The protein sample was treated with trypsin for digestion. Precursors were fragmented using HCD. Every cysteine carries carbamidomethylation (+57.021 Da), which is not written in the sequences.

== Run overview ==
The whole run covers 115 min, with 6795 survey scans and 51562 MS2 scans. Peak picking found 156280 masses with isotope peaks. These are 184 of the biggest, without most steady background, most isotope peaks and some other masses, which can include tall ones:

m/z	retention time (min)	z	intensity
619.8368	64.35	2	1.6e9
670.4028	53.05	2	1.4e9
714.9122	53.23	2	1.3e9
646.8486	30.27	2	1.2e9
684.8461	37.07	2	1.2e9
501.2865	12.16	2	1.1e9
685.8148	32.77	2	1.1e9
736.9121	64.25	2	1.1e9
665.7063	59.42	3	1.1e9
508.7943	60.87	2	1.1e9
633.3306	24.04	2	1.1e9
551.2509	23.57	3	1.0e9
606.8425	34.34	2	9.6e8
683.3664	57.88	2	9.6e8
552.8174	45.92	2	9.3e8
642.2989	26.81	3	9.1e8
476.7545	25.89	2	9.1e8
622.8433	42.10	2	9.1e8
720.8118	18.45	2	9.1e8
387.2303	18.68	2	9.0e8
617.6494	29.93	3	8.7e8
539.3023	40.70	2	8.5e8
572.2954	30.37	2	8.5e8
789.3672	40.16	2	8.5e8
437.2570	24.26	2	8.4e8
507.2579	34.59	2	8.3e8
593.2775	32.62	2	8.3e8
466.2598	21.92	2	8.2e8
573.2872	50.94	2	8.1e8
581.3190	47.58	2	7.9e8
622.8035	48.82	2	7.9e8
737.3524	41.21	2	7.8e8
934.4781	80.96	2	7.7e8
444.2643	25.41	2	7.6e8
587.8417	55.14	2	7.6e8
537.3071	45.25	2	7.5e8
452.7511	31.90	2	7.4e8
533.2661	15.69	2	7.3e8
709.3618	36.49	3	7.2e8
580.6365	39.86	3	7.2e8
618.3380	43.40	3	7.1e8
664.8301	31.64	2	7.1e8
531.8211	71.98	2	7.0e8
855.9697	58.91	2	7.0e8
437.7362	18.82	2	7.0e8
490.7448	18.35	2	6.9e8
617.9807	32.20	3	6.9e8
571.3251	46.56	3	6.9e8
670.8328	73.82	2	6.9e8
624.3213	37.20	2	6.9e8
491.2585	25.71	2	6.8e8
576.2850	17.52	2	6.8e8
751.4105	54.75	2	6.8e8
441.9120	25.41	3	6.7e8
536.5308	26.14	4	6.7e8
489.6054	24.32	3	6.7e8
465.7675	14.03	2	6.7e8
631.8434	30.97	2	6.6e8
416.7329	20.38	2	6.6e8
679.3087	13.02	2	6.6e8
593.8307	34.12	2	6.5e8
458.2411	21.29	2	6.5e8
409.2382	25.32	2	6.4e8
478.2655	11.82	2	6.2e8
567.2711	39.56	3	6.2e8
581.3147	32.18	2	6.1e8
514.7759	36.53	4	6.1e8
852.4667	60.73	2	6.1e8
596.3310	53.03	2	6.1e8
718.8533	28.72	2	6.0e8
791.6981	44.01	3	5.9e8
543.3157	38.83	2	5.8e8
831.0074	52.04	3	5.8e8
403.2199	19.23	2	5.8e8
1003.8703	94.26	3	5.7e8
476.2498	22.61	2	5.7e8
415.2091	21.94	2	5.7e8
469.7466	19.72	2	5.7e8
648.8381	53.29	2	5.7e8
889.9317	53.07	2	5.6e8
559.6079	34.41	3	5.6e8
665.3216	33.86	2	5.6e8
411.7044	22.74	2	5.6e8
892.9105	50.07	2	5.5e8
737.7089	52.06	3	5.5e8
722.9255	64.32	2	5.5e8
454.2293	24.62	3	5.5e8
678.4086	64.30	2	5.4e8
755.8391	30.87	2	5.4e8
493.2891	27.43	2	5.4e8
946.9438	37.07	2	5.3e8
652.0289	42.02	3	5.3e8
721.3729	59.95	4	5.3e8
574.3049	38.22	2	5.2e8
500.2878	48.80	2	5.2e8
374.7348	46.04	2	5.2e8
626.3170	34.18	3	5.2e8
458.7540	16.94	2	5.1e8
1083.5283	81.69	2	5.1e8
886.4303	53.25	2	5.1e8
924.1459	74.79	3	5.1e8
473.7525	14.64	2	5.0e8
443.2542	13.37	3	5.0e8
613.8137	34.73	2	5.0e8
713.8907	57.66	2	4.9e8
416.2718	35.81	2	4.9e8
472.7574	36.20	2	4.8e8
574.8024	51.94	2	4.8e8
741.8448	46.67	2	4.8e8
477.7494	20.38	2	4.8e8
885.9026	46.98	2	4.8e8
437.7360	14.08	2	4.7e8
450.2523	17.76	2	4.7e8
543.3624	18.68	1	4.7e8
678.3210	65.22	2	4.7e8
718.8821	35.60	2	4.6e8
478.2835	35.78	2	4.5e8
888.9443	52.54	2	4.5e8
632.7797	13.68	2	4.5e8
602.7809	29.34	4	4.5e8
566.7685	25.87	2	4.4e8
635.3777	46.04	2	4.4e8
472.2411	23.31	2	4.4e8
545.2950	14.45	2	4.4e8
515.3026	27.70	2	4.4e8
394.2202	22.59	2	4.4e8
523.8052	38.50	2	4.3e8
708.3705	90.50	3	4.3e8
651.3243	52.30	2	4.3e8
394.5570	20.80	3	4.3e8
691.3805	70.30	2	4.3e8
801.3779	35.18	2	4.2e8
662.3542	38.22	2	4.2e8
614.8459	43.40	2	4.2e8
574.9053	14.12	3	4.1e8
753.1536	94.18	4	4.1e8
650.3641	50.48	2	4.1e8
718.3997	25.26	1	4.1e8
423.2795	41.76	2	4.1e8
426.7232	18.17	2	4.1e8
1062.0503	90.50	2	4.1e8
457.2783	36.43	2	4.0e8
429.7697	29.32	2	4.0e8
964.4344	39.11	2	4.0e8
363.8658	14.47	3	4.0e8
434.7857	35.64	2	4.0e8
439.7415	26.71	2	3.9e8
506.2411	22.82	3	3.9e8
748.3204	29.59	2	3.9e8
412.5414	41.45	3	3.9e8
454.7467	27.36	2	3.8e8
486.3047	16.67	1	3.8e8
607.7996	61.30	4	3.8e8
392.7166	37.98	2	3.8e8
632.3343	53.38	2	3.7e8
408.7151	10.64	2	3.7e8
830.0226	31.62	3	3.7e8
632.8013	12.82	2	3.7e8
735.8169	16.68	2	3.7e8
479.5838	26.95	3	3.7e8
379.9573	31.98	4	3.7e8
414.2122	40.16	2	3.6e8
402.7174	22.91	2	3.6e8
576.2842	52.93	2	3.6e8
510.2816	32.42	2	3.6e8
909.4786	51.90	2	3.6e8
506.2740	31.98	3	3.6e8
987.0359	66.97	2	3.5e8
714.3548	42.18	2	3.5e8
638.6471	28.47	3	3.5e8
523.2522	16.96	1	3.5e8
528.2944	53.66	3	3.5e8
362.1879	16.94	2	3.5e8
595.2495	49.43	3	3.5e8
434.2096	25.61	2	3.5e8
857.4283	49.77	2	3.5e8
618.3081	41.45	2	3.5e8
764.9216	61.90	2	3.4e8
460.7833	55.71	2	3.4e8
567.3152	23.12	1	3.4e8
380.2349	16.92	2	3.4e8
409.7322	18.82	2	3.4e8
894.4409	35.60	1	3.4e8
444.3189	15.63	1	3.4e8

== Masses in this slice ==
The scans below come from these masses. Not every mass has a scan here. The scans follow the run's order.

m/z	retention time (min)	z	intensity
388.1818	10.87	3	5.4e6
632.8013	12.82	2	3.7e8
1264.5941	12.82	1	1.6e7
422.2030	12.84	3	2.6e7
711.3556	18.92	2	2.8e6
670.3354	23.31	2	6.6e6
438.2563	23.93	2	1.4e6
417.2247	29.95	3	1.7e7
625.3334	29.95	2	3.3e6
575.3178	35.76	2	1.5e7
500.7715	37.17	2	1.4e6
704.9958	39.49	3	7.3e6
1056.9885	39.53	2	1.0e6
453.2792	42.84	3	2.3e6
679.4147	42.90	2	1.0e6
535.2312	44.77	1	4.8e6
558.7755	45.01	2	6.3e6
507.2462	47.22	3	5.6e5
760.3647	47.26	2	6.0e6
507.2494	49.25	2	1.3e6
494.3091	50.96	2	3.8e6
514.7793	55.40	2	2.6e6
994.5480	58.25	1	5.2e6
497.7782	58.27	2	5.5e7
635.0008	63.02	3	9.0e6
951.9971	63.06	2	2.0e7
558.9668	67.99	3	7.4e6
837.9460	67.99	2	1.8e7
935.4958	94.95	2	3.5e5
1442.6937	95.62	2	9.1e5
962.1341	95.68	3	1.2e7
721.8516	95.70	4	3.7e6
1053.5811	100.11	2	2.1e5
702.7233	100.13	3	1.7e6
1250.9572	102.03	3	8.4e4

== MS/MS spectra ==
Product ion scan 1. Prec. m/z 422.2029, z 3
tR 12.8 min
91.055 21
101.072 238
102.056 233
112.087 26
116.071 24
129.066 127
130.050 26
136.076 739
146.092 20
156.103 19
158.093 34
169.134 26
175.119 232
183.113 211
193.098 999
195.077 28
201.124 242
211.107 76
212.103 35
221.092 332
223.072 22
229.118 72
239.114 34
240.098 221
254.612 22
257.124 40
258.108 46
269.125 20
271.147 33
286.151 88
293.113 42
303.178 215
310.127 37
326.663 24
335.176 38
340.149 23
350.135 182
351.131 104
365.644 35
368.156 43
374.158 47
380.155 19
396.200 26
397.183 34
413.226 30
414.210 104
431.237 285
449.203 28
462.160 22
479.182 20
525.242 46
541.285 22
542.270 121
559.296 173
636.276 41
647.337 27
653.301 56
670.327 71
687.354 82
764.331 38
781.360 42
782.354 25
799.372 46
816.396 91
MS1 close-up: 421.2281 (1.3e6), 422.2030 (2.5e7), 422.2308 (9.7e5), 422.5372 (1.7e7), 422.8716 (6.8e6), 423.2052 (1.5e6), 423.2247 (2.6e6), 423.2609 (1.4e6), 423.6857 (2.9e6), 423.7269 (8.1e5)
Top candidate: GYEVEQQQQR
Chance of being right: 99%
Competing matches: none found
Peak assignments: 175.119 = y1 +R | 303.178 = y2 +Q | 431.237 = y3 +Q | 559.296 = y4 +Q | 687.354 = y5 +Q | 816.396 = y6 +E | 221.092 = b2 +GY | 350.135 = b3 +E | 449.203 = b4 +V | 158.093 = y1-NH3 | 286.151 = y2-NH3 | 413.226 = y3-H2O | 414.210 = y3-NH3 | 541.285 = y4-H2O | 542.270 = y4-NH3 | 670.327 = y5-NH3 | 799.372 = y6-NH3 | 193.098 = a2 | 201.124 = internal-EV-CO | 211.107 = internal-EV-H2O | 229.118 = internal-EV | 240.098 = internal-EQ-H2O | 257.124 = internal-QQ | 258.108 = internal-EQ | 293.113 = internal-YE | 101.072 = immonium Q | 102.056 = immonium E | 112.087 = immonium R-NH3 | 136.076 = immonium Y

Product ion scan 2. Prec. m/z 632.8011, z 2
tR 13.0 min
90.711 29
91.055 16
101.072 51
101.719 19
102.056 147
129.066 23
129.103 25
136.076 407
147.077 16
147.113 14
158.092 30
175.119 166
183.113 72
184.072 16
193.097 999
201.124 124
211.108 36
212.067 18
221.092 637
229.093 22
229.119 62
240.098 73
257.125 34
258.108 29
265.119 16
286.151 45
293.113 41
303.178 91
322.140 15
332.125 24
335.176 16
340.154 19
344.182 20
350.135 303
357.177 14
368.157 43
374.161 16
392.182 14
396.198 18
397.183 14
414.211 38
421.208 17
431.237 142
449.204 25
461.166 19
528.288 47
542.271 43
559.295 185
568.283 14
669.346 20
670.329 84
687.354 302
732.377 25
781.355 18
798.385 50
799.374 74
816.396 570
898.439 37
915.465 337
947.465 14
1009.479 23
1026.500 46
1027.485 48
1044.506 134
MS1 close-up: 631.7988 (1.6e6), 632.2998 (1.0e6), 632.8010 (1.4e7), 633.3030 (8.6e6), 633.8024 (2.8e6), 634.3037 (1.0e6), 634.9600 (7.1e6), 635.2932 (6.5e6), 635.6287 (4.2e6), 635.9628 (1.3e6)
The same neutral mass as scan 1, in a different charge state and at about the same time. The peaks in common include that scan's b3, b4, y1, y2, y3, y4, y5 and y6.
Top candidate: GYEVEQQQQR
Chance of being right: 99%
Competing matches: none found
Peak assignments: 175.119 = y1 +R | 303.178 = y2 +Q | 431.237 = y3 +Q | 559.295 = y4 +Q | 687.354 = y5 +Q | 344.182 = y5(2+) | 816.396 = y6 +E | 915.465 = y7 +V | 1044.506 = y8 +E | 221.092 = b2 +GY | 350.135 = b3 +E | 449.204 = b4 +V | 158.092 = y1-NH3 | 286.151 = y2-NH3 | 414.211 = y3-NH3 | 542.271 = y4-NH3 | 670.329 = y5-NH3 | 798.385 = y6-H2O | 799.374 = y6-NH3 | 898.439 = y7-NH3 | 1026.500 = y8-H2O | 1027.485 = y8-NH3 | 332.125 = b3-H2O | 193.097 = a2 | 322.140 = a3 | 421.208 = a4 | 201.124 = internal-EV-CO | 211.108 = internal-EV-H2O | 229.119 = internal-EV | 240.098 = internal-EQ-H2O | 257.125 = internal-QQ | 258.108 = internal-EQ | 265.119 = internal-YE-CO | 293.113 = internal-YE | 357.177 = internal-VEQ | 392.182 = internal-YEV | 101.072 = immonium Q | 102.056 = immonium E | 136.076 = immonium Y

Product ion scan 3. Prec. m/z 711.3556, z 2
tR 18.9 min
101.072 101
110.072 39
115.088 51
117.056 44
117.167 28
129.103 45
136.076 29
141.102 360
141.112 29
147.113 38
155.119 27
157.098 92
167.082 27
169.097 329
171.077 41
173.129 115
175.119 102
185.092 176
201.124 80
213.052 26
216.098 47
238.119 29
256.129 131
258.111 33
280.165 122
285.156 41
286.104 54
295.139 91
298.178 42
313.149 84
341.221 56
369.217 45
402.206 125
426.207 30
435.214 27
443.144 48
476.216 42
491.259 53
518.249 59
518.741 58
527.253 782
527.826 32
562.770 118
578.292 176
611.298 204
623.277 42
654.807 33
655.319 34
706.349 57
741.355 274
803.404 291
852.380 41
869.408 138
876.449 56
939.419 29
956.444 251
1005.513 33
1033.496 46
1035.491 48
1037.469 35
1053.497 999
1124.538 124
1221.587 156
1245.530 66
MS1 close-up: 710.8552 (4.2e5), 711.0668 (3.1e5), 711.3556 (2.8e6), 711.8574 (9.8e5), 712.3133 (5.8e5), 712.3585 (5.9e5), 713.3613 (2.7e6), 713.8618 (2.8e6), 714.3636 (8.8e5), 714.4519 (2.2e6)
Top candidate: LSPAPSQYSTQSR
Chance of being right: 99%
Competing matches: none found
Peak assignments: 175.119 = y1 +R | 491.259 = y4 +TQS | 578.292 = y5 +S | 741.355 = y6 +Y | 869.408 = y7 +Q | 435.214 = y7(2+) | 956.444 = y8 +S | 1053.497 = y9 +P | 527.253 = y9(2+) | 1124.538 = y10 +A | 562.770 = y10(2+) | 1221.587 = y11 +P | 611.298 = y11(2+) | 654.807 = y12(2+) +S | 201.124 = b2 +LS | 298.178 = b3 +P | 369.217 = b4 +A | 852.380 = y7-NH3 | 426.207 = y7-H2O(2+) | 939.419 = y8-NH3 | 1035.491 = y9-H2O | 518.249 = y9-H2O(2+) | 518.741 = y9-NH3(2+) | 280.165 = b3-H2O | 173.129 = a2 | 341.221 = a4 | 141.102 = internal-PA-CO | 157.098 = internal-SP-CO | 167.082 = internal-SP-H2O | 169.097 = internal-PA | 185.092 = internal-SP | 216.098 = internal-SQ | 238.119 = internal-SPA-H2O | 256.129 = internal-SPA | 295.139 = internal-PSQ-H2O | 313.149 = internal-PSQ | 476.216 = internal-PSQY | 101.072 = immonium Q | 136.076 = immonium Y

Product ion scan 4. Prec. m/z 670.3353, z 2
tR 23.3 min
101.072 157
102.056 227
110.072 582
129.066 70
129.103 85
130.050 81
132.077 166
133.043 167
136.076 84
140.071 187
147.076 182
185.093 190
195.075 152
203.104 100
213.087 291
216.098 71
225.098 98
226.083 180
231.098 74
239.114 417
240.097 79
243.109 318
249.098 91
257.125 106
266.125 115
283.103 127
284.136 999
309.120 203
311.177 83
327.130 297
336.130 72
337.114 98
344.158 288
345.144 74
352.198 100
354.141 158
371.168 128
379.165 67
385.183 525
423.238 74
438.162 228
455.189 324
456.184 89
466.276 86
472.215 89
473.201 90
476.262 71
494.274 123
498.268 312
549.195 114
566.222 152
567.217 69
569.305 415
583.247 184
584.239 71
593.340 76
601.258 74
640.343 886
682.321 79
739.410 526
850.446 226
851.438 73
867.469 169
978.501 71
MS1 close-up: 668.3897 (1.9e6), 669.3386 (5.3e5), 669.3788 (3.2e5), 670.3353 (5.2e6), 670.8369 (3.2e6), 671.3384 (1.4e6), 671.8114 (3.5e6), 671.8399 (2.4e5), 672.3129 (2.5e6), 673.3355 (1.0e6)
Top candidate: ETNQQVAALTHQ
Chance of being right: 99%
Competing matches: none found
Peak assignments: 147.076 = y1 +Q | 284.136 = y2 +H | 385.183 = y3 +T | 498.268 = y4 +L | 569.305 = y5 +A | 640.343 = y6 +A | 739.410 = y7 +V | 867.469 = y8 +Q | 231.098 = b2 +ET | 345.144 = b3 +N | 473.201 = b4 +Q | 601.258 = b5 +Q | 129.066 = y1-H2O | 130.050 = y1-NH3 | 266.125 = y2-H2O | 850.446 = y8-NH3 | 978.501 = y9-NH3 | 213.087 = b2-H2O | 327.130 = b3-H2O | 455.189 = b4-H2O | 583.247 = b5-H2O | 682.321 = b6-H2O | 102.056 = a1 | 203.104 = a2 | 216.098 = internal-TN | 239.114 = internal-TH | 243.109 = internal-NQ | 257.125 = internal-QQ | 344.158 = internal-TNQ | 352.198 = internal-LTH | 371.168 = internal-NQQ | 423.238 = internal-ALTH | 472.215 = internal-TNQQ | 101.072 = immonium Q | 110.072 = immonium H

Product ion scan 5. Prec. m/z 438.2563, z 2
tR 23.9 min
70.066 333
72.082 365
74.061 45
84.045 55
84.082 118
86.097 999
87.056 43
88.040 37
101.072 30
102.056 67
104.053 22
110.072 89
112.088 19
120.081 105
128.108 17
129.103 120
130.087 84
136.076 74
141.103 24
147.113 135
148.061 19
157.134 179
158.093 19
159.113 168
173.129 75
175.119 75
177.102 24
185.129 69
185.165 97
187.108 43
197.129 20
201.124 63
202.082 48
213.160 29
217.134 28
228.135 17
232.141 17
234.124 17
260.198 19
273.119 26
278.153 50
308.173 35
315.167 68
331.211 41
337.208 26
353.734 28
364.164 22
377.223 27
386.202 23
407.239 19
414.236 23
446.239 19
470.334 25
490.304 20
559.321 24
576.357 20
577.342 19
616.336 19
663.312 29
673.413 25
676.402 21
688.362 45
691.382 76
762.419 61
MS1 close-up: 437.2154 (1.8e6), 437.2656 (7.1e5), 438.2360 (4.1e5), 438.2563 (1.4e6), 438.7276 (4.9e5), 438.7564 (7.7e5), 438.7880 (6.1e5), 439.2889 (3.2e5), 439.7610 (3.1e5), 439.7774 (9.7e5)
Top candidate: LASNLVMK
Chance of being right: 99%
Competing matches: none found
Peak assignments: 147.113 = y1 +K | 278.153 = y2 +M | 377.223 = y3 +V | 490.304 = y4 +L | 691.382 = y6 +SN | 762.419 = y7 +A | 185.129 = b2 +LA | 386.202 = b4 +SN | 129.103 = y1-H2O | 130.087 = y1-NH3 | 157.134 = a2 | 185.165 = internal-LV-CO | 202.082 = internal-SN | 213.160 = internal-LV | 228.135 = internal-NL | 273.119 = internal-ASN | 315.167 = internal-SNL | 414.236 = internal-SNLV | 72.082 = immonium V | 84.082 = immonium K-NH3 | 86.097 = immonium L/I | 87.056 = immonium N | 104.053 = immonium M

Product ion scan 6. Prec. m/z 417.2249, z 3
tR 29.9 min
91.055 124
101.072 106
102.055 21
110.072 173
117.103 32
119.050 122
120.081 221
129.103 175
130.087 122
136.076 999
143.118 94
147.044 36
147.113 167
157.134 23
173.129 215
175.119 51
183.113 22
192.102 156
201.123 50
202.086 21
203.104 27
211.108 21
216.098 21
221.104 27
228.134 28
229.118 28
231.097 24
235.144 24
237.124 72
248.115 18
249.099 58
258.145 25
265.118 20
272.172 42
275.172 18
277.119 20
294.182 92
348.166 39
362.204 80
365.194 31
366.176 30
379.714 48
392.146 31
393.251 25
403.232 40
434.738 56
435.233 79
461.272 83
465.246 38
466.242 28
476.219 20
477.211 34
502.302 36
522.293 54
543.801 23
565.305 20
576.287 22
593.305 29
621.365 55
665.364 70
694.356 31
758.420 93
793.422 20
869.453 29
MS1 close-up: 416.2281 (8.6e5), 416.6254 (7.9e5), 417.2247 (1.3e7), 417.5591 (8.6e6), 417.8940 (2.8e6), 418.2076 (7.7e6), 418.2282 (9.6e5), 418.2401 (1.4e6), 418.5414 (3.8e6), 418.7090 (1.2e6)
Top candidate: YTVQHVEVFK
Chance of being right: 99%
Competing matches: none found
Peak assignments: 147.113 = y1 +K | 294.182 = y2 +F | 393.251 = y3 +V | 522.293 = y4 +E | 621.365 = y5 +V | 758.420 = y6 +H | 379.714 = y6(2+) | 543.801 = y9(2+) +TVQ | 265.118 = b2 +YT | 129.103 = y1-H2O | 130.087 = y1-NH3 | 869.453 = y7-NH3 | 434.738 = y7-H2O(2+) | 435.233 = y7-NH3(2+) | 237.124 = a2 | 173.129 = internal-TV-CO | 183.113 = internal-TV-H2O | 201.123 = internal-TV | 211.108 = internal-VE-H2O | 228.134 = internal-VQ | 229.118 = internal-VE | 348.166 = internal-HVE-H2O | 365.194 = internal-VQH | 366.176 = internal-HVE | 465.246 = internal-HVEV | 466.242 = internal-TVQH | 101.072 = immonium Q | 102.055 = immonium E | 110.072 = immonium H | 120.081 = immonium F | 136.076 = immonium Y

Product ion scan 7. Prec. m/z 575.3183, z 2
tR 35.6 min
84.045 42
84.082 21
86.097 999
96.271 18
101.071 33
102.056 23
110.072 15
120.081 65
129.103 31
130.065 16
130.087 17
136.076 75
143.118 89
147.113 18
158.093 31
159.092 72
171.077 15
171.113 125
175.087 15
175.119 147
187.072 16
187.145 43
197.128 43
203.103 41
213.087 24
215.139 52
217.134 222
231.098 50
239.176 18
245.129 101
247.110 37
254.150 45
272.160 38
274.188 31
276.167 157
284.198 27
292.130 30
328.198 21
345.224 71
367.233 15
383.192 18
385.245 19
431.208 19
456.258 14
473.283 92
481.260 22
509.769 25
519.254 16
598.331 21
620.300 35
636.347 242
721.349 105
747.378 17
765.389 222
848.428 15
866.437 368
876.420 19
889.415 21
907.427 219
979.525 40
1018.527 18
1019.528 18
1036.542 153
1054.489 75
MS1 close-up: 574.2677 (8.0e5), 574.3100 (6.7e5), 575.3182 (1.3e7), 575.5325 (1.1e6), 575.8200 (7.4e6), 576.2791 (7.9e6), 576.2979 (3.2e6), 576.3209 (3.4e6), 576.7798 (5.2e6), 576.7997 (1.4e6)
Top candidate: LGLTEYQAVR
Chance of being right: 99%
Competing matches: none found
Peak assignments: 175.119 = y1 +R | 274.188 = y2 +V | 345.224 = y3 +A | 473.283 = y4 +Q | 636.347 = y5 +Y | 765.389 = y6 +E | 866.437 = y7 +T | 979.525 = y8 +L | 1036.542 = y9 +G | 171.113 = b2 +LG | 284.198 = b3 +L | 385.245 = b4 +T | 158.093 = y1-NH3 | 328.198 = y3-NH3 | 456.258 = y4-NH3 | 747.378 = y6-H2O | 848.428 = y7-H2O | 481.260 = y8-H2O(2+) | 1018.527 = y9-H2O | 509.769 = y9-H2O(2+) | 367.233 = b4-H2O | 143.118 = a2 | 187.145 = internal-LT-CO | 197.128 = internal-LT-H2O | 203.103 = internal-TE-CO | 213.087 = internal-TE-H2O | 215.139 = internal-LT | 231.098 = internal-TE | 254.150 = internal-GLT-H2O | 272.160 = internal-GLT | 292.130 = internal-YQ | 84.045 = immonium E-H2O | 86.097 = immonium L/I | 101.071 = immonium Q | 102.056 = immonium E | 136.076 = immonium Y | 1019.528 = y9-H2O+i

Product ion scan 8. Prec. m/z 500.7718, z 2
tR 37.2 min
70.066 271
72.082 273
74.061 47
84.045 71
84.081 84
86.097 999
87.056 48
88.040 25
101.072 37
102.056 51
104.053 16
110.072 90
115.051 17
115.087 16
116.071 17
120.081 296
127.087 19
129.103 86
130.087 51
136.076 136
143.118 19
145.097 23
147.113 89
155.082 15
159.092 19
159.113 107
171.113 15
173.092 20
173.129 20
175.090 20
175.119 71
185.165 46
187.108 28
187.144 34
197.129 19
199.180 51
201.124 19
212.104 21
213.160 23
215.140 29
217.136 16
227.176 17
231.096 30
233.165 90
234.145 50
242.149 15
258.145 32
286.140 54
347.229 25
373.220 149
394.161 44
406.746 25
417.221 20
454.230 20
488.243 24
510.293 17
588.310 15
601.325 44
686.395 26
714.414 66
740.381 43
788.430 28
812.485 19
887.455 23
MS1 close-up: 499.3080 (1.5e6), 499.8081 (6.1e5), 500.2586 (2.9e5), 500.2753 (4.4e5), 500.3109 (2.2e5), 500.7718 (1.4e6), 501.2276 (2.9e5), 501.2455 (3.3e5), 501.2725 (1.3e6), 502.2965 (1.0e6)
Top candidate: IFTEYISK
Chance of being right: 99%
Competing matches: none found
Peak assignments: 147.113 = y1 +K | 234.145 = y2 +S | 347.229 = y3 +I | 510.293 = y4 +Y | 740.381 = y6 +TE | 887.455 = y7 +F | 129.103 = y1-H2O | 130.087 = y1-NH3 | 233.165 = a2 | 173.129 = internal-IS-CO | 201.124 = internal-IS | 231.096 = internal-TE | 394.161 = internal-TEY | 74.061 = immonium T | 84.045 = immonium E-H2O | 84.081 = immonium K-NH3 | 86.097 = immonium L/I | 102.056 = immonium E | 120.081 = immonium F | 136.076 = immonium Y

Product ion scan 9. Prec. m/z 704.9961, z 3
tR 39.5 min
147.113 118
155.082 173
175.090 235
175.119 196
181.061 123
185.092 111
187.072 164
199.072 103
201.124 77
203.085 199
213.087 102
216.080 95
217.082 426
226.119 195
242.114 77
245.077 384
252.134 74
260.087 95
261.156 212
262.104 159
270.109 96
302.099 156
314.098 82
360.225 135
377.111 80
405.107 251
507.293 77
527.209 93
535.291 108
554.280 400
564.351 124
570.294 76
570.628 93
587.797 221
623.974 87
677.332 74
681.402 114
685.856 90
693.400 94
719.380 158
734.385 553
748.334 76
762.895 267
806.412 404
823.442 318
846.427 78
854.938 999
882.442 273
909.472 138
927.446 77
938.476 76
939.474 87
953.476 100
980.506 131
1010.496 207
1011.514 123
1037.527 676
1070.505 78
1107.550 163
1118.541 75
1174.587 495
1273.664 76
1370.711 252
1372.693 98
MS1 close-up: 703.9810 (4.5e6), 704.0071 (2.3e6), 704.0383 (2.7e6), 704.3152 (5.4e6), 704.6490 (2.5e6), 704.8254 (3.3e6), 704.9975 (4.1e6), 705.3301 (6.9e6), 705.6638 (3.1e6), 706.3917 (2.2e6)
Top candidate: DECPSGPPVHGASEEYLLR
Chance of being right: 99%
Competing matches: none found
Peak assignments: 175.119 = y1 +R | 564.351 = y4 +YLL | 693.400 = y5 +E | 909.472 = y7 +SE | 980.506 = y8 +A | 1037.527 = y9 +G | 1174.587 = y10 +H | 587.797 = y10(2+) | 1273.664 = y11 +V | 1370.711 = y12 +P | 685.856 = y12(2+) | 734.385 = y13(2+) +P | 762.895 = y14(2+) +G | 806.412 = y15(2+) +S | 854.938 = y16(2+) +P | 570.294 = y16(3+) | 245.077 = b2 +DE | 405.107 = b3 +C | 846.427 = y16-NH3(2+) | 217.082 = a2 | 377.111 = a3 | 155.082 = internal-GP | 185.092 = internal-PS | 242.114 = internal-PSG | 252.134 = internal-GPP | 535.291 = internal-PSGPPV | 570.628 = y16(3+)+i

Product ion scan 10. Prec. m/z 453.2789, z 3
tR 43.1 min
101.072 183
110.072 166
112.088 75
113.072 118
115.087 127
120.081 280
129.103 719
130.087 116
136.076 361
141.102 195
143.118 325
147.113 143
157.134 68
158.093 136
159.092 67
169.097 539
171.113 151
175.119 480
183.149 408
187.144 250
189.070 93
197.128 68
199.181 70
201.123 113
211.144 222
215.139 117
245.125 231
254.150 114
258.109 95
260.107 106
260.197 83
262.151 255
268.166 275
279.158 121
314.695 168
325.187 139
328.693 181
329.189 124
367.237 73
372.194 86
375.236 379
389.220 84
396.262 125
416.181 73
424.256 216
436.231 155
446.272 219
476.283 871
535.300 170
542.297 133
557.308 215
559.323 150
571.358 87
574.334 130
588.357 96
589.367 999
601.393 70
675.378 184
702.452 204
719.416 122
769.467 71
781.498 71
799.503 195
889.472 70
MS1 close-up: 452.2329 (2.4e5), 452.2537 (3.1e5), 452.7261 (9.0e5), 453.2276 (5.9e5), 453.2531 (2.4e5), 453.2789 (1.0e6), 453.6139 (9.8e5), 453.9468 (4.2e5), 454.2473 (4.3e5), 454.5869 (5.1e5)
Top candidate: YKPAVPILTISR
Chance of being right: 98%
Competing matches: none found
Peak assignments: 175.119 = y1 +R | 262.151 = y2 +S | 375.236 = y3 +I | 476.283 = y4 +T | 589.367 = y5 +L | 702.452 = y6 +I | 799.503 = y7 +P | 389.220 = b3 +YKP | 559.323 = b5 +AV | 328.693 = b6(2+) +P | 769.467 = b7 +I | 158.093 = y1-NH3 | 245.125 = y2-NH3 | 571.358 = y5-H2O | 781.498 = y7-H2O | 372.194 = b3-NH3 | 542.297 = b5-NH3 | 268.166 = internal-PAV | 396.262 = internal-KPAV | 112.088 = immonium R-NH3 | 136.076 = immonium Y
Looks chimeric with: AVTAQDVTQALSR (3+), giving 171.113 = b2 | 446.272 = y4 | 574.334 = y5 | 675.378 = y6 | 889.472 = y8

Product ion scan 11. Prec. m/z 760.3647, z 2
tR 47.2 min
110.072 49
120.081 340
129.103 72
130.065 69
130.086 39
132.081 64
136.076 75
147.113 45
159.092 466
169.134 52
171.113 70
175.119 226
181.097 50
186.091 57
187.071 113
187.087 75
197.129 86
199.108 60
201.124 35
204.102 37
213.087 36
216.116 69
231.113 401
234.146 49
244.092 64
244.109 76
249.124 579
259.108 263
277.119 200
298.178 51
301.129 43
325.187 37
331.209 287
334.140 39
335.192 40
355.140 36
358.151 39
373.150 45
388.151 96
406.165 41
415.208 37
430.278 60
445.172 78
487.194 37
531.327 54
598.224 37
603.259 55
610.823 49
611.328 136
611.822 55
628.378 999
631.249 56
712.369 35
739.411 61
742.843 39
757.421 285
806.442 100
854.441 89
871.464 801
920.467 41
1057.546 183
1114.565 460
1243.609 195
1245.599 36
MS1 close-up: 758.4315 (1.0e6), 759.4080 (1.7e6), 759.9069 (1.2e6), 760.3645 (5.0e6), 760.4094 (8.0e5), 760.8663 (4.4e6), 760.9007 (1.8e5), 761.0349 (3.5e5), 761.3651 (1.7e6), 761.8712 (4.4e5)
Top candidate: EFEGWNEPTVGVR
Chance of being right: 99%
Competing matches: none found
Peak assignments: 175.119 = y1 +R | 331.209 = y3 +GV | 430.278 = y4 +V | 531.327 = y5 +T | 628.378 = y6 +P | 757.421 = y7 +E | 871.464 = y8 +N | 1057.546 = y9 +W | 1114.565 = y10 +G | 1243.609 = y11 +E | 277.119 = b2 +EF | 406.165 = b3 +E | 739.411 = y7-H2O | 854.441 = y8-NH3 | 259.108 = b2-H2O | 388.151 = b3-H2O | 445.172 = b4-H2O | 631.249 = b5-H2O | 249.124 = a2 | 171.113 = internal-PT-CO | 181.097 = internal-PT-H2O | 187.071 = internal-EG | 199.108 = internal-PT | 201.124 = internal-TV | 216.116 = internal-GW-CO | 244.092 = internal-NE | 244.109 = internal-GW | 301.129 = internal-WN | 334.140 = internal-FEG | 355.140 = internal-EGW-H2O | 358.151 = internal-GWN | 373.150 = internal-EGW | 487.194 = internal-EGWN | 120.081 = immonium F | 159.092 = immonium W
Looks chimeric with: VPTPM[Oxidation]GLPVQFTSK (2+), giving 147.113 = y1 | 197.129 = b2 | 234.146 = y2 | 298.178 = b3 | 335.192 = y3 | 712.369 = b7 | 806.442 = y7

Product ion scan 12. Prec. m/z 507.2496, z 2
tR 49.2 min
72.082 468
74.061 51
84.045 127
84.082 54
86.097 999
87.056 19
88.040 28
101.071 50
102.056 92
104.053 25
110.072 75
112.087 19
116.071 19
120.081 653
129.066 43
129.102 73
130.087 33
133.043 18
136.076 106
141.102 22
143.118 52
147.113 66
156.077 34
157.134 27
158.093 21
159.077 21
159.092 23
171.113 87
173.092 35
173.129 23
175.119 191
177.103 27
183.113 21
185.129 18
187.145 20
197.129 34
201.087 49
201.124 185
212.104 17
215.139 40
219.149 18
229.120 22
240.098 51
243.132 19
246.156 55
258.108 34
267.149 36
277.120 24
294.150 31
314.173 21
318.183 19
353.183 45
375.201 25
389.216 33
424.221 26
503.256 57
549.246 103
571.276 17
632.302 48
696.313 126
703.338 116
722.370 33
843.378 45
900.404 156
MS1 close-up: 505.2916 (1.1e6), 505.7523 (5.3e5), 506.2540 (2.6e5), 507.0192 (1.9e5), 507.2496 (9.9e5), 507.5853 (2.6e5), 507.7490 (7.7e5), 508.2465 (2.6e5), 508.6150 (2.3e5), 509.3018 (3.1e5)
Top candidate: IGFFCVDR
Chance of being right: 99%
Competing matches: none found
Peak assignments: 175.119 = y1 +R | 389.216 = y3 +VD | 549.246 = y4 +C | 696.313 = y5 +F | 843.378 = y6 +F | 900.404 = y7 +G | 171.113 = b2 +IG | 318.183 = b3 +F | 158.093 = y1-NH3 | 143.118 = a2 | 72.082 = immonium V | 86.097 = immonium L/I | 88.040 = immonium D | 112.087 = immonium R-NH3 | 120.081 = immonium F | 133.043 = immonium C(cam)

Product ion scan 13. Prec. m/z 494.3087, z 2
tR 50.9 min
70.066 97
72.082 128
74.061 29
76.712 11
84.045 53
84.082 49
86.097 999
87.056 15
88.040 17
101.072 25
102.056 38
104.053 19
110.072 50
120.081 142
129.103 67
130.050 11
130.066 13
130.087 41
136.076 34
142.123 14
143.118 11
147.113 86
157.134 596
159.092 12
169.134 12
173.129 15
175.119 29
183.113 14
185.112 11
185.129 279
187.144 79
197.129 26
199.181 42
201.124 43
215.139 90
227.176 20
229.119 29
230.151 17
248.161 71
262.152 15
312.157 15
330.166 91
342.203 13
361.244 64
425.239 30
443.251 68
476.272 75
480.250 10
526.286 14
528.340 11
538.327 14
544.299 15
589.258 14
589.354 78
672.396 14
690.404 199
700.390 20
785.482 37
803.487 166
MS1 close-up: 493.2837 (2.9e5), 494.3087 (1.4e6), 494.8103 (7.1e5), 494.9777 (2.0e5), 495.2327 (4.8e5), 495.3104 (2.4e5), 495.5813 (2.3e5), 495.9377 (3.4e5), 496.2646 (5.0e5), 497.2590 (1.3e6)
Top candidate: ALLTIDLTK
Chance of being right: 99%
Competing matches: none found
Peak assignments: 147.113 = y1 +K | 248.161 = y2 +T | 361.244 = y3 +L | 476.272 = y4 +D | 589.354 = y5 +I | 690.404 = y6 +T | 803.487 = y7 +L | 185.129 = b2 +AL | 129.103 = y1-H2O | 130.087 = y1-NH3 | 230.151 = y2-H2O | 672.396 = y6-H2O | 785.482 = y7-H2O | 157.134 = a2 | 187.144 = internal-LT-CO | 197.129 = internal-LT-H2O | 199.181 = internal-LL-CO | 201.124 = internal-ID-CO | 215.139 = internal-LT | 227.176 = internal-LL | 229.119 = internal-ID | 312.157 = internal-TID-H2O | 330.166 = internal-TID | 342.203 = internal-IDL | 443.251 = internal-LTID | 74.061 = immonium T | 84.082 = immonium K-NH3 | 86.097 = immonium L/I | 88.040 = immonium D

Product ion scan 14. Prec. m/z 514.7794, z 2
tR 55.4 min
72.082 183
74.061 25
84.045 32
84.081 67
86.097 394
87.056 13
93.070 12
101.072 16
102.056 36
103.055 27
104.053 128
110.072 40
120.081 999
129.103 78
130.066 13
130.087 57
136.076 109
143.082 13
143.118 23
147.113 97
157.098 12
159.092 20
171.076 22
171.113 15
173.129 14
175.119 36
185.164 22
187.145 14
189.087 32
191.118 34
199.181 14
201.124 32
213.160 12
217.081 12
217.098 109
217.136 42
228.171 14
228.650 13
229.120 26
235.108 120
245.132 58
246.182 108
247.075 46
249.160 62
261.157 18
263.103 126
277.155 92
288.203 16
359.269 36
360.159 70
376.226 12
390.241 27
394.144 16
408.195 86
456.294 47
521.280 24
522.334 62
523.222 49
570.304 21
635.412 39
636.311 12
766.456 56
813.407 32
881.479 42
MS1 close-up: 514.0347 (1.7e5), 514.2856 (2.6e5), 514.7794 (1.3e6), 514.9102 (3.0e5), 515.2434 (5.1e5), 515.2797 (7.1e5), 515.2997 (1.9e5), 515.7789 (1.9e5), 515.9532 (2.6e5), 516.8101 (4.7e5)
Top candidate: FDMIYIVK
Chance of being right: 99%
Competing matches: none found
Peak assignments: 147.113 = y1 +K | 246.182 = y2 +V | 359.269 = y3 +I | 522.334 = y4 +Y | 635.412 = y5 +I | 766.456 = y6 +M | 881.479 = y7 +D | 263.103 = b2 +FD | 394.144 = b3 +M | 129.103 = y1-H2O | 130.087 = y1-NH3 | 228.171 = y2-H2O | 235.108 = a2 | 185.164 = internal-IV-CO | 213.160 = internal-IV | 217.136 = internal-MI-CO | 245.132 = internal-MI | 247.075 = internal-DM | 249.160 = internal-IY-CO | 277.155 = internal-IY | 360.159 = internal-DMI | 376.226 = internal-YIV | 390.241 = internal-IYI | 408.195 = internal-MIY | 521.280 = internal-MIYI | 523.222 = internal-DMIY | 72.082 = immonium V | 84.081 = immonium K-NH3 | 86.097 = immonium L/I | 104.053 = immonium M | 120.081 = immonium F | 136.076 = immonium Y

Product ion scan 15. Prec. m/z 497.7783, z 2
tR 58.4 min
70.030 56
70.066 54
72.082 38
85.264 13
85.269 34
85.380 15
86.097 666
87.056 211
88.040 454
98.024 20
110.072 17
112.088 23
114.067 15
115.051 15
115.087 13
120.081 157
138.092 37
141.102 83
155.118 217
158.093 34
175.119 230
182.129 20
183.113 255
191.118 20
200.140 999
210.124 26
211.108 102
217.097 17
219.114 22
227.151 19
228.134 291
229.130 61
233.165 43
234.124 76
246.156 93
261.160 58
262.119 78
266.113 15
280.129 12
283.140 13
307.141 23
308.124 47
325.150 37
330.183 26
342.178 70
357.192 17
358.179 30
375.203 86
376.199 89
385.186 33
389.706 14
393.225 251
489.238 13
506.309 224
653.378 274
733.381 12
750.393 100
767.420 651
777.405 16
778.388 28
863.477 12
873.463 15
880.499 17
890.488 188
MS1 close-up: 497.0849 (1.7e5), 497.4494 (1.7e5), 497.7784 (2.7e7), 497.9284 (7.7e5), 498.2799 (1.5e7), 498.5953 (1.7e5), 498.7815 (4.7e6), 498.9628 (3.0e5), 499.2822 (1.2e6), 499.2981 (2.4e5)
Top candidate: NLNFLFAR
Chance of being right: 99%
Competing matches: none found
Peak assignments: 175.119 = y1 +R | 246.156 = y2 +A | 393.225 = y3 +F | 506.309 = y4 +L | 653.378 = y5 +F | 767.420 = y6 +N | 880.499 = y7 +L | 228.134 = b2 +NL | 342.178 = b3 +N | 158.093 = y1-NH3 | 229.130 = y2-NH3 | 376.199 = y3-NH3 | 750.393 = y6-NH3 | 863.477 = y7-NH3 | 210.124 = b2-H2O | 211.108 = b2-NH3 | 325.150 = b3-NH3 | 87.056 = a1 | 200.140 = a2 | 191.118 = internal-FA-CO | 219.114 = internal-FA | 233.165 = internal-FL-CO | 234.124 = internal-NF-CO | 261.160 = internal-FL | 262.119 = internal-NF | 375.203 = internal-LNF | 86.097 = immonium L/I | 112.088 = immonium R-NH3 | 120.081 = immonium F

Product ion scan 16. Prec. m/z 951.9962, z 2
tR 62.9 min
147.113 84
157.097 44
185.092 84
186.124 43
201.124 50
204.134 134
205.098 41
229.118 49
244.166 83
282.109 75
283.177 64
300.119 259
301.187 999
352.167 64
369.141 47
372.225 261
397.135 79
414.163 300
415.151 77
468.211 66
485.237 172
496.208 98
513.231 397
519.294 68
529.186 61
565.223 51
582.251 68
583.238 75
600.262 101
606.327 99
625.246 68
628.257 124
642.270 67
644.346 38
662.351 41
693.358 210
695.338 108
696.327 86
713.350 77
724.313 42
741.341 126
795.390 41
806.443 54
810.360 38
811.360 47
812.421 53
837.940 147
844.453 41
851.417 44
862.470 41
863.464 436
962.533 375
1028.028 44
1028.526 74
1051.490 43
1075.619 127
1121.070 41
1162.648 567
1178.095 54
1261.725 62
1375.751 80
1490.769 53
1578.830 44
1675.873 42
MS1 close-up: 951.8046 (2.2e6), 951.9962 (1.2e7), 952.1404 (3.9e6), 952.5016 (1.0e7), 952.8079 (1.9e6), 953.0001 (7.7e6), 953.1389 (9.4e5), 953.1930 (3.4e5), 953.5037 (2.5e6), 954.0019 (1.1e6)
Top candidate: IDPSDNVSIVGLSSFAPGK
Chance of being right: 99%
Competing matches: none found
Peak assignments: 147.113 = y1 +K | 204.134 = y2 +G | 301.187 = y3 +P | 372.225 = y4 +A | 519.294 = y5 +F | 606.327 = y6 +S | 693.358 = y7 +S | 806.443 = y8 +L | 863.464 = y9 +G | 962.533 = y10 +V | 1075.619 = y11 +I | 1162.648 = y12 +S | 1261.725 = y13 +V | 1375.751 = y14 +N | 837.940 = y17(2+) +PSD | 229.118 = b2 +ID | 642.270 = b6 | 741.341 = b7 +V | 186.124 = y2-H2O | 283.177 = y3-H2O | 625.246 = b6-NH3 | 724.313 = b7-NH3 | 810.360 = b8-H2O | 201.124 = a2 | 713.350 = a7 | 157.097 = internal-VG | 185.092 = internal-PS | 282.109 = internal-DPS-H2O | 300.119 = internal-DPS | 414.163 = internal-PSDN | 513.231 = internal-PSDNV | 600.262 = internal-PSDNVS

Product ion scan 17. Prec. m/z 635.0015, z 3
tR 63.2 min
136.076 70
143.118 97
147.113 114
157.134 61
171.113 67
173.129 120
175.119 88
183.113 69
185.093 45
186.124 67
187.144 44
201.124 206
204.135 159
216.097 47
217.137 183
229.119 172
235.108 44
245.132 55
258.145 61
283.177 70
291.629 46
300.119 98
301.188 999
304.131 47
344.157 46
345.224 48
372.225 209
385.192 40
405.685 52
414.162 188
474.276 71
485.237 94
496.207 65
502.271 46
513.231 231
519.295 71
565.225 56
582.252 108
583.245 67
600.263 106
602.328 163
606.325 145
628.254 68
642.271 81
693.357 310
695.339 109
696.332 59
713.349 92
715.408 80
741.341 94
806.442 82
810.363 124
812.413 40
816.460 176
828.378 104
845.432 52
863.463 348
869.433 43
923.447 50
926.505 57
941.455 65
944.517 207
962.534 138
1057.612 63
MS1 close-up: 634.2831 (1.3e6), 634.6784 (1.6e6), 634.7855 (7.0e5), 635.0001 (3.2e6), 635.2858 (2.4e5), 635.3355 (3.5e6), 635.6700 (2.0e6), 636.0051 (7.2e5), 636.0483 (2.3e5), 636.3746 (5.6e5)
Same neutral mass as scan 16, in a different charge state and at about the same time. Shared peaks include that scan's y3, y4, y5, y6, y7, y8, y9 and y10.
Top candidate: IDPSDNVSIVGLSSFAPGK
Chance of being right: 99%
Competing matches: none found
Peak assignments: 147.113 = y1 +K | 204.135 = y2 +G | 301.188 = y3 +P | 372.225 = y4 +A | 519.295 = y5 +F | 606.325 = y6 +S | 693.357 = y7 +S | 806.442 = y8 +L | 863.463 = y9 +G | 962.534 = y10 +V | 229.119 = b2 +ID | 642.271 = b6 | 741.341 = b7 +V | 828.378 = b8 +S | 941.455 = b9 +I | 186.124 = y2-H2O | 283.177 = y3-H2O | 502.271 = y5-NH3 | 944.517 = y10-H2O | 1057.612 = y11-H2O | 810.363 = b8-H2O | 923.447 = b9-H2O | 201.124 = a2 | 713.349 = a7 | 143.118 = internal-GL-CO | 171.113 = internal-GL | 185.093 = internal-PS | 235.108 = internal-SF | 258.145 = internal-GLS | 300.119 = internal-DPS | 414.162 = internal-PSDN | 513.231 = internal-PSDNV | 600.263 = internal-PSDNVS

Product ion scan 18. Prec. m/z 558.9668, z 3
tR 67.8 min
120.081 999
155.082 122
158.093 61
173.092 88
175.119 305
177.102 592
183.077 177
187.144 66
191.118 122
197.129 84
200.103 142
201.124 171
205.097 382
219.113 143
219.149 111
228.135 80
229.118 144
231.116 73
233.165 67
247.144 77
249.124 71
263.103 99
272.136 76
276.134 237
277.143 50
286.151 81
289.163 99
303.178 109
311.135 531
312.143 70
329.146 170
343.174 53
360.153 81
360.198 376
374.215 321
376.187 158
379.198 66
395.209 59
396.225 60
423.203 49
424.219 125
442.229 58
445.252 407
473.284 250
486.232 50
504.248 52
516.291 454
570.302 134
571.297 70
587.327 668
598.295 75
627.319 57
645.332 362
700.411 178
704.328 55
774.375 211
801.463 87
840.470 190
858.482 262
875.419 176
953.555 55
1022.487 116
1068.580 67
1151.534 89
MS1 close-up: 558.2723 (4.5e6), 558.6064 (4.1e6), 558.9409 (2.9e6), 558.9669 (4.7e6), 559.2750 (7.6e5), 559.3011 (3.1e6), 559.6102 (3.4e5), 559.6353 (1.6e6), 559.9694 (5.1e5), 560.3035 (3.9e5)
Top candidate: EAQLFDIGTLNLANR
Chance of being right: 99%
Competing matches: none found
Peak assignments: 175.119 = y1 +R | 289.163 = y2 +N | 360.198 = y3 +A | 473.284 = y4 +L | 587.327 = y5 +N | 700.411 = y6 +L | 801.463 = y7 +T | 858.482 = y8 +G | 329.146 = b3 +EAQ | 442.229 = b4 +L | 704.328 = b6 +FD | 158.093 = y1-NH3 | 272.136 = y2-NH3 | 343.174 = y3-NH3 | 570.302 = y5-NH3 | 840.470 = y8-H2O | 953.555 = y9-H2O | 1068.580 = y10-H2O | 183.077 = b2-H2O | 311.135 = b3-H2O | 424.219 = b4-H2O | 173.092 = a2 | 200.103 = internal-AQ | 201.124 = internal-DI-CO | 228.135 = internal-LN | 229.118 = internal-DI | 263.103 = internal-FD | 376.187 = internal-LFD | 504.248 = internal-QLFD | 120.081 = immonium F

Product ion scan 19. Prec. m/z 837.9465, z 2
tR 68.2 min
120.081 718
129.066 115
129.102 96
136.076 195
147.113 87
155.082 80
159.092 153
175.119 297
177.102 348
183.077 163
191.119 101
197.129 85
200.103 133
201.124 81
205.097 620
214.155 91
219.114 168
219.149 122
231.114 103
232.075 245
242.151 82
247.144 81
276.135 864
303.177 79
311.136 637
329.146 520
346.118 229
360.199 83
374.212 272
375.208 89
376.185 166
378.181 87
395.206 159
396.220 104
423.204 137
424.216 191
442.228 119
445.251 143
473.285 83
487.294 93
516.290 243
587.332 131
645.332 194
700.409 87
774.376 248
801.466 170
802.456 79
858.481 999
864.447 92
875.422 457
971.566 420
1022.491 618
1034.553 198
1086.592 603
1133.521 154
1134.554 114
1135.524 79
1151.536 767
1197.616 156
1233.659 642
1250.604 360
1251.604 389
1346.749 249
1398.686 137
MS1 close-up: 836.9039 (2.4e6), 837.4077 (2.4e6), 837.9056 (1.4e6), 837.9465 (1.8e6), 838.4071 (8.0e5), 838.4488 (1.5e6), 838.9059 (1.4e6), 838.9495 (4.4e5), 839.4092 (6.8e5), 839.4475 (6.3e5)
The same neutral mass as scan 18, in a different charge state and at about the same time. The peaks in common include scan 18's b4, y1, y3, y4, y5, y6, y7 and y8.
Top candidate: EAQLFDIGTLNLANR
Chance of being right: 99%
Competing matches: none found
Peak assignments: 175.119 = y1 +R | 360.199 = y3 +AN | 473.285 = y4 +L | 587.332 = y5 +N | 700.409 = y6 +L | 801.466 = y7 +T | 858.481 = y8 +G | 971.566 = y9 +I | 1086.592 = y10 +D | 1233.659 = y11 +F | 1346.749 = y12 +L | 329.146 = b3 +EAQ | 442.228 = b4 +L | 183.077 = b2-H2O | 311.136 = b3-H2O | 424.216 = b4-H2O | 376.185 = internal-LFD | 120.081 = immonium F

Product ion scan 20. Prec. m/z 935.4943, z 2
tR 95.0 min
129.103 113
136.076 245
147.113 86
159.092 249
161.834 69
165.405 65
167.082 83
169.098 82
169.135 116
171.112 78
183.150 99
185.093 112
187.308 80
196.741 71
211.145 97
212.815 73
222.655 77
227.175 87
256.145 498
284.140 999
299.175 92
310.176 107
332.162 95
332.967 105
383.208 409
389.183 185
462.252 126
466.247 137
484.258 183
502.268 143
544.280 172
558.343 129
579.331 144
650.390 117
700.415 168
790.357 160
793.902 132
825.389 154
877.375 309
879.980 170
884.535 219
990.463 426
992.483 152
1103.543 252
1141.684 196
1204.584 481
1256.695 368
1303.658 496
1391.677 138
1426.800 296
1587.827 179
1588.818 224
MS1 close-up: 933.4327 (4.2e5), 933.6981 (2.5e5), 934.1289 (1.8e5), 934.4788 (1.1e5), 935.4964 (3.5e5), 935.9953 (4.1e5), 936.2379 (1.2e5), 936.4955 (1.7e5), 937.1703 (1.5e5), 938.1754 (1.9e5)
Top candidate: LGIPWVTILSMDSFYK
Chance of being right: 99%
Competing matches: none found
Peak assignments: 147.113 = y1 +K | 310.176 = y2 +Y | 544.280 = y4 +SF | 877.375 = y7 +SMD | 990.463 = y8 +L | 1103.543 = y9 +I | 1204.584 = y10 +T | 1303.658 = y11 +V | 793.902 = y13(2+) +PW | 171.112 = b2 +LG | 129.103 = y1-H2O | 332.162 = internal-LSM | 383.208 = internal-PWV | 484.258 = internal-PWVT | 136.076 = immonium Y | 159.092 = immonium W
Looks chimeric with: IPSFGIDGTVALAAGLNVR (2+), giving 211.145 = b2 | 502.268 = b5 | 700.415 = y7 | 884.535 = y9 | 1256.695 = y13 | 1426.800 = y15

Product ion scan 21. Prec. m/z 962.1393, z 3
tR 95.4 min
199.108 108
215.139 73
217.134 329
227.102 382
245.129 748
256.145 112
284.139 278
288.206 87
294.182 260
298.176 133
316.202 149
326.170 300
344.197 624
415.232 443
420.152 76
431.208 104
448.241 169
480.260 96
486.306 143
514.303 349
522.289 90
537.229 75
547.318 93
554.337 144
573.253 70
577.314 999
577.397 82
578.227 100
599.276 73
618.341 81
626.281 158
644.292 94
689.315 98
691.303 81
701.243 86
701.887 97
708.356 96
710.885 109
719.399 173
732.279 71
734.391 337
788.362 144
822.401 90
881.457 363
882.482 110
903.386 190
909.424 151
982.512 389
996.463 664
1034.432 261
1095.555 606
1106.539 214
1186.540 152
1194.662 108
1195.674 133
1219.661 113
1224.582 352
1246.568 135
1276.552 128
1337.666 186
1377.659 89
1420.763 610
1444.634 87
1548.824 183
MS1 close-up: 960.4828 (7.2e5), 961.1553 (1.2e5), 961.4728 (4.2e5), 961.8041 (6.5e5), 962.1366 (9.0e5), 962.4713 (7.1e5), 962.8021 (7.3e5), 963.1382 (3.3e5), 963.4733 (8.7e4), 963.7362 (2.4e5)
Top candidate: ETLDNAPMSMMLGAPEVLTFGQNFIR isolated at M+2
Chance of being right: 90%
Competing matches: none found
Peak assignments: 288.206 = y2 +IR | 734.391 = y6 | 881.457 = y7 +F | 982.512 = y8 +T | 1194.662 = y10 +VL | 1420.763 = y12 +PE | 710.885 = y12(2+) | 1548.824 = y14 +GA | 573.253 = b5 | 644.292 = b6 +A | 701.887 = y12-H2O(2+) | 326.170 = b3-H2O | 626.281 = b6-H2O | 1444.634 = b14-H2O | 691.303 = internal-PMSMML | 1195.674 = y10+i
Looks chimeric with: AVPFVPISGFNGDNMLEVSSNMPWFK (3+), giving 294.182 = y2 | 415.232 = b4 | 480.260 = y3 | 514.303 = b5 | 577.314 = y4 | 708.356 = y5 | 822.401 = y6 | 996.463 = y8 | 1224.582 = y10 | 1337.666 = y11

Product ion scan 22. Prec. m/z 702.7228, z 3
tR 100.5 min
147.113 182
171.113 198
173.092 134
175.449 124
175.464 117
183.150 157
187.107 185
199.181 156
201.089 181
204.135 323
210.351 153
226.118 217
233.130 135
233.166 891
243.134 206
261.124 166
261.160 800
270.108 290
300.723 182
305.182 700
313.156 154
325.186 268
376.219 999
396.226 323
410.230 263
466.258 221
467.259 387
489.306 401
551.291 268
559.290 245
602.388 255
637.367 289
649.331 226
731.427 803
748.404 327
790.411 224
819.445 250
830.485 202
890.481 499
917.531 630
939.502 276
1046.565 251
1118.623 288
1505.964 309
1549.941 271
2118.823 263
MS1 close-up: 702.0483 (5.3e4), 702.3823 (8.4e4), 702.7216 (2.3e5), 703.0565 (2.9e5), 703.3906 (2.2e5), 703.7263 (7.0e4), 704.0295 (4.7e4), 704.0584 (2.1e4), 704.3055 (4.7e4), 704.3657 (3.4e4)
Top candidate: FLYPAGVAAVAESVELIATGK
Chance of being right: 99%
Competing matches: none found
Peak assignments: 147.113 = y1 +K | 204.135 = y2 +G | 305.182 = y3 +T | 376.219 = y4 +A | 489.306 = y5 +I | 602.388 = y6 +L | 731.427 = y7 +E | 917.531 = y9 +SV | 1046.565 = y10 +E | 261.160 = b2 +FL | 649.331 = b6 | 748.404 = b7 +V | 819.445 = b8 +A | 890.481 = b9 +A | 187.107 = y2-NH3 | 233.166 = a2 | 396.226 = a3 | 171.113 = internal-VA | 173.092 = internal-AT | 201.089 = internal-AE | 226.118 = internal-PAG | 233.130 = internal-YP-CO | 243.134 = internal-EL | 261.124 = internal-YP | 325.186 = internal-PAGV | 467.259 = internal-PAGVAA

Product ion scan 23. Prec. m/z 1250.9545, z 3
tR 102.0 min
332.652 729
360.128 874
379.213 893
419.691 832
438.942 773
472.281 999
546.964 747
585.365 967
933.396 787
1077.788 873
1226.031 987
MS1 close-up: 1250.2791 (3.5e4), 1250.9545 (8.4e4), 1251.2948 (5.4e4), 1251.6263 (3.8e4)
Top candidate: YSLSGESGTVSLGTVSDNASTKAM[Oxidation]AGSILNSYIPLDK isolated at M+1
Chance of being right: 55%
Competing matches: none of these, 45%
Peak assignments: 472.281 = y4 | 585.365 = y5 +I

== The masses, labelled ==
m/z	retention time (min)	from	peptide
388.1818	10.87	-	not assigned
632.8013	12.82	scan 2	GYEVEQQQQR
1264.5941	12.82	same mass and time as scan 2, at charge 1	GYEVEQQQQR
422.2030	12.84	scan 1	GYEVEQQQQR
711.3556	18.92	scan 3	LSPAPSQYSTQSR
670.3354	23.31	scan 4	ETNQQVAALTHQ
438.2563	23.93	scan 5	LASNLVMK
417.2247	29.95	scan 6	YTVQHVEVFK
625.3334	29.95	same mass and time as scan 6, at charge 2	YTVQHVEVFK
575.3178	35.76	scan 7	LGLTEYQAVR
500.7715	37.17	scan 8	IFTEYISK
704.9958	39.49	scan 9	DECPSGPPVHGASEEYLLR
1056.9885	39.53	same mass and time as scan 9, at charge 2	DECPSGPPVHGASEEYLLR
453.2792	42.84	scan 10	YKPAVPILTISR
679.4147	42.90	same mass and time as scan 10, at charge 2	YKPAVPILTISR
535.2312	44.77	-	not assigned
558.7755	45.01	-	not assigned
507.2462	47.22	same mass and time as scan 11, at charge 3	EFEGWNEPTVGVR
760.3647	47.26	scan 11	EFEGWNEPTVGVR
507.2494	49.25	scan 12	IGFFCVDR
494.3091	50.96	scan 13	ALLTIDLTK
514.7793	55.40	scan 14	FDMIYIVK
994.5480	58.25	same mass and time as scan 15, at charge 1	NLNFLFAR
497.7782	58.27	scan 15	NLNFLFAR
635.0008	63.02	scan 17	IDPSDNVSIVGLSSFAPGK
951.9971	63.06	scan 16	IDPSDNVSIVGLSSFAPGK
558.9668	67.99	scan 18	EAQLFDIGTLNLANR
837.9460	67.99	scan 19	EAQLFDIGTLNLANR
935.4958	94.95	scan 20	LGIPWVTILSMDSFYK
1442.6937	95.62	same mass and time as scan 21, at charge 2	ETLDNAPMSMMLGAPEVLTFGQNFIR isolated at M+2
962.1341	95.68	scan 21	ETLDNAPMSMMLGAPEVLTFGQNFIR isolated at M+2
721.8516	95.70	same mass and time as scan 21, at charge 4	ETLDNAPMSMMLGAPEVLTFGQNFIR isolated at M+2
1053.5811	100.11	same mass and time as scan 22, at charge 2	FLYPAGVAAVAESVELIATGK
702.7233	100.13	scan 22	FLYPAGVAAVAESVELIATGK
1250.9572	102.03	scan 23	YSLSGESGTVSLGTVSDNASTKAM[Oxidation]AGSILNSYIPLDK isolated at M+1 (uncertain)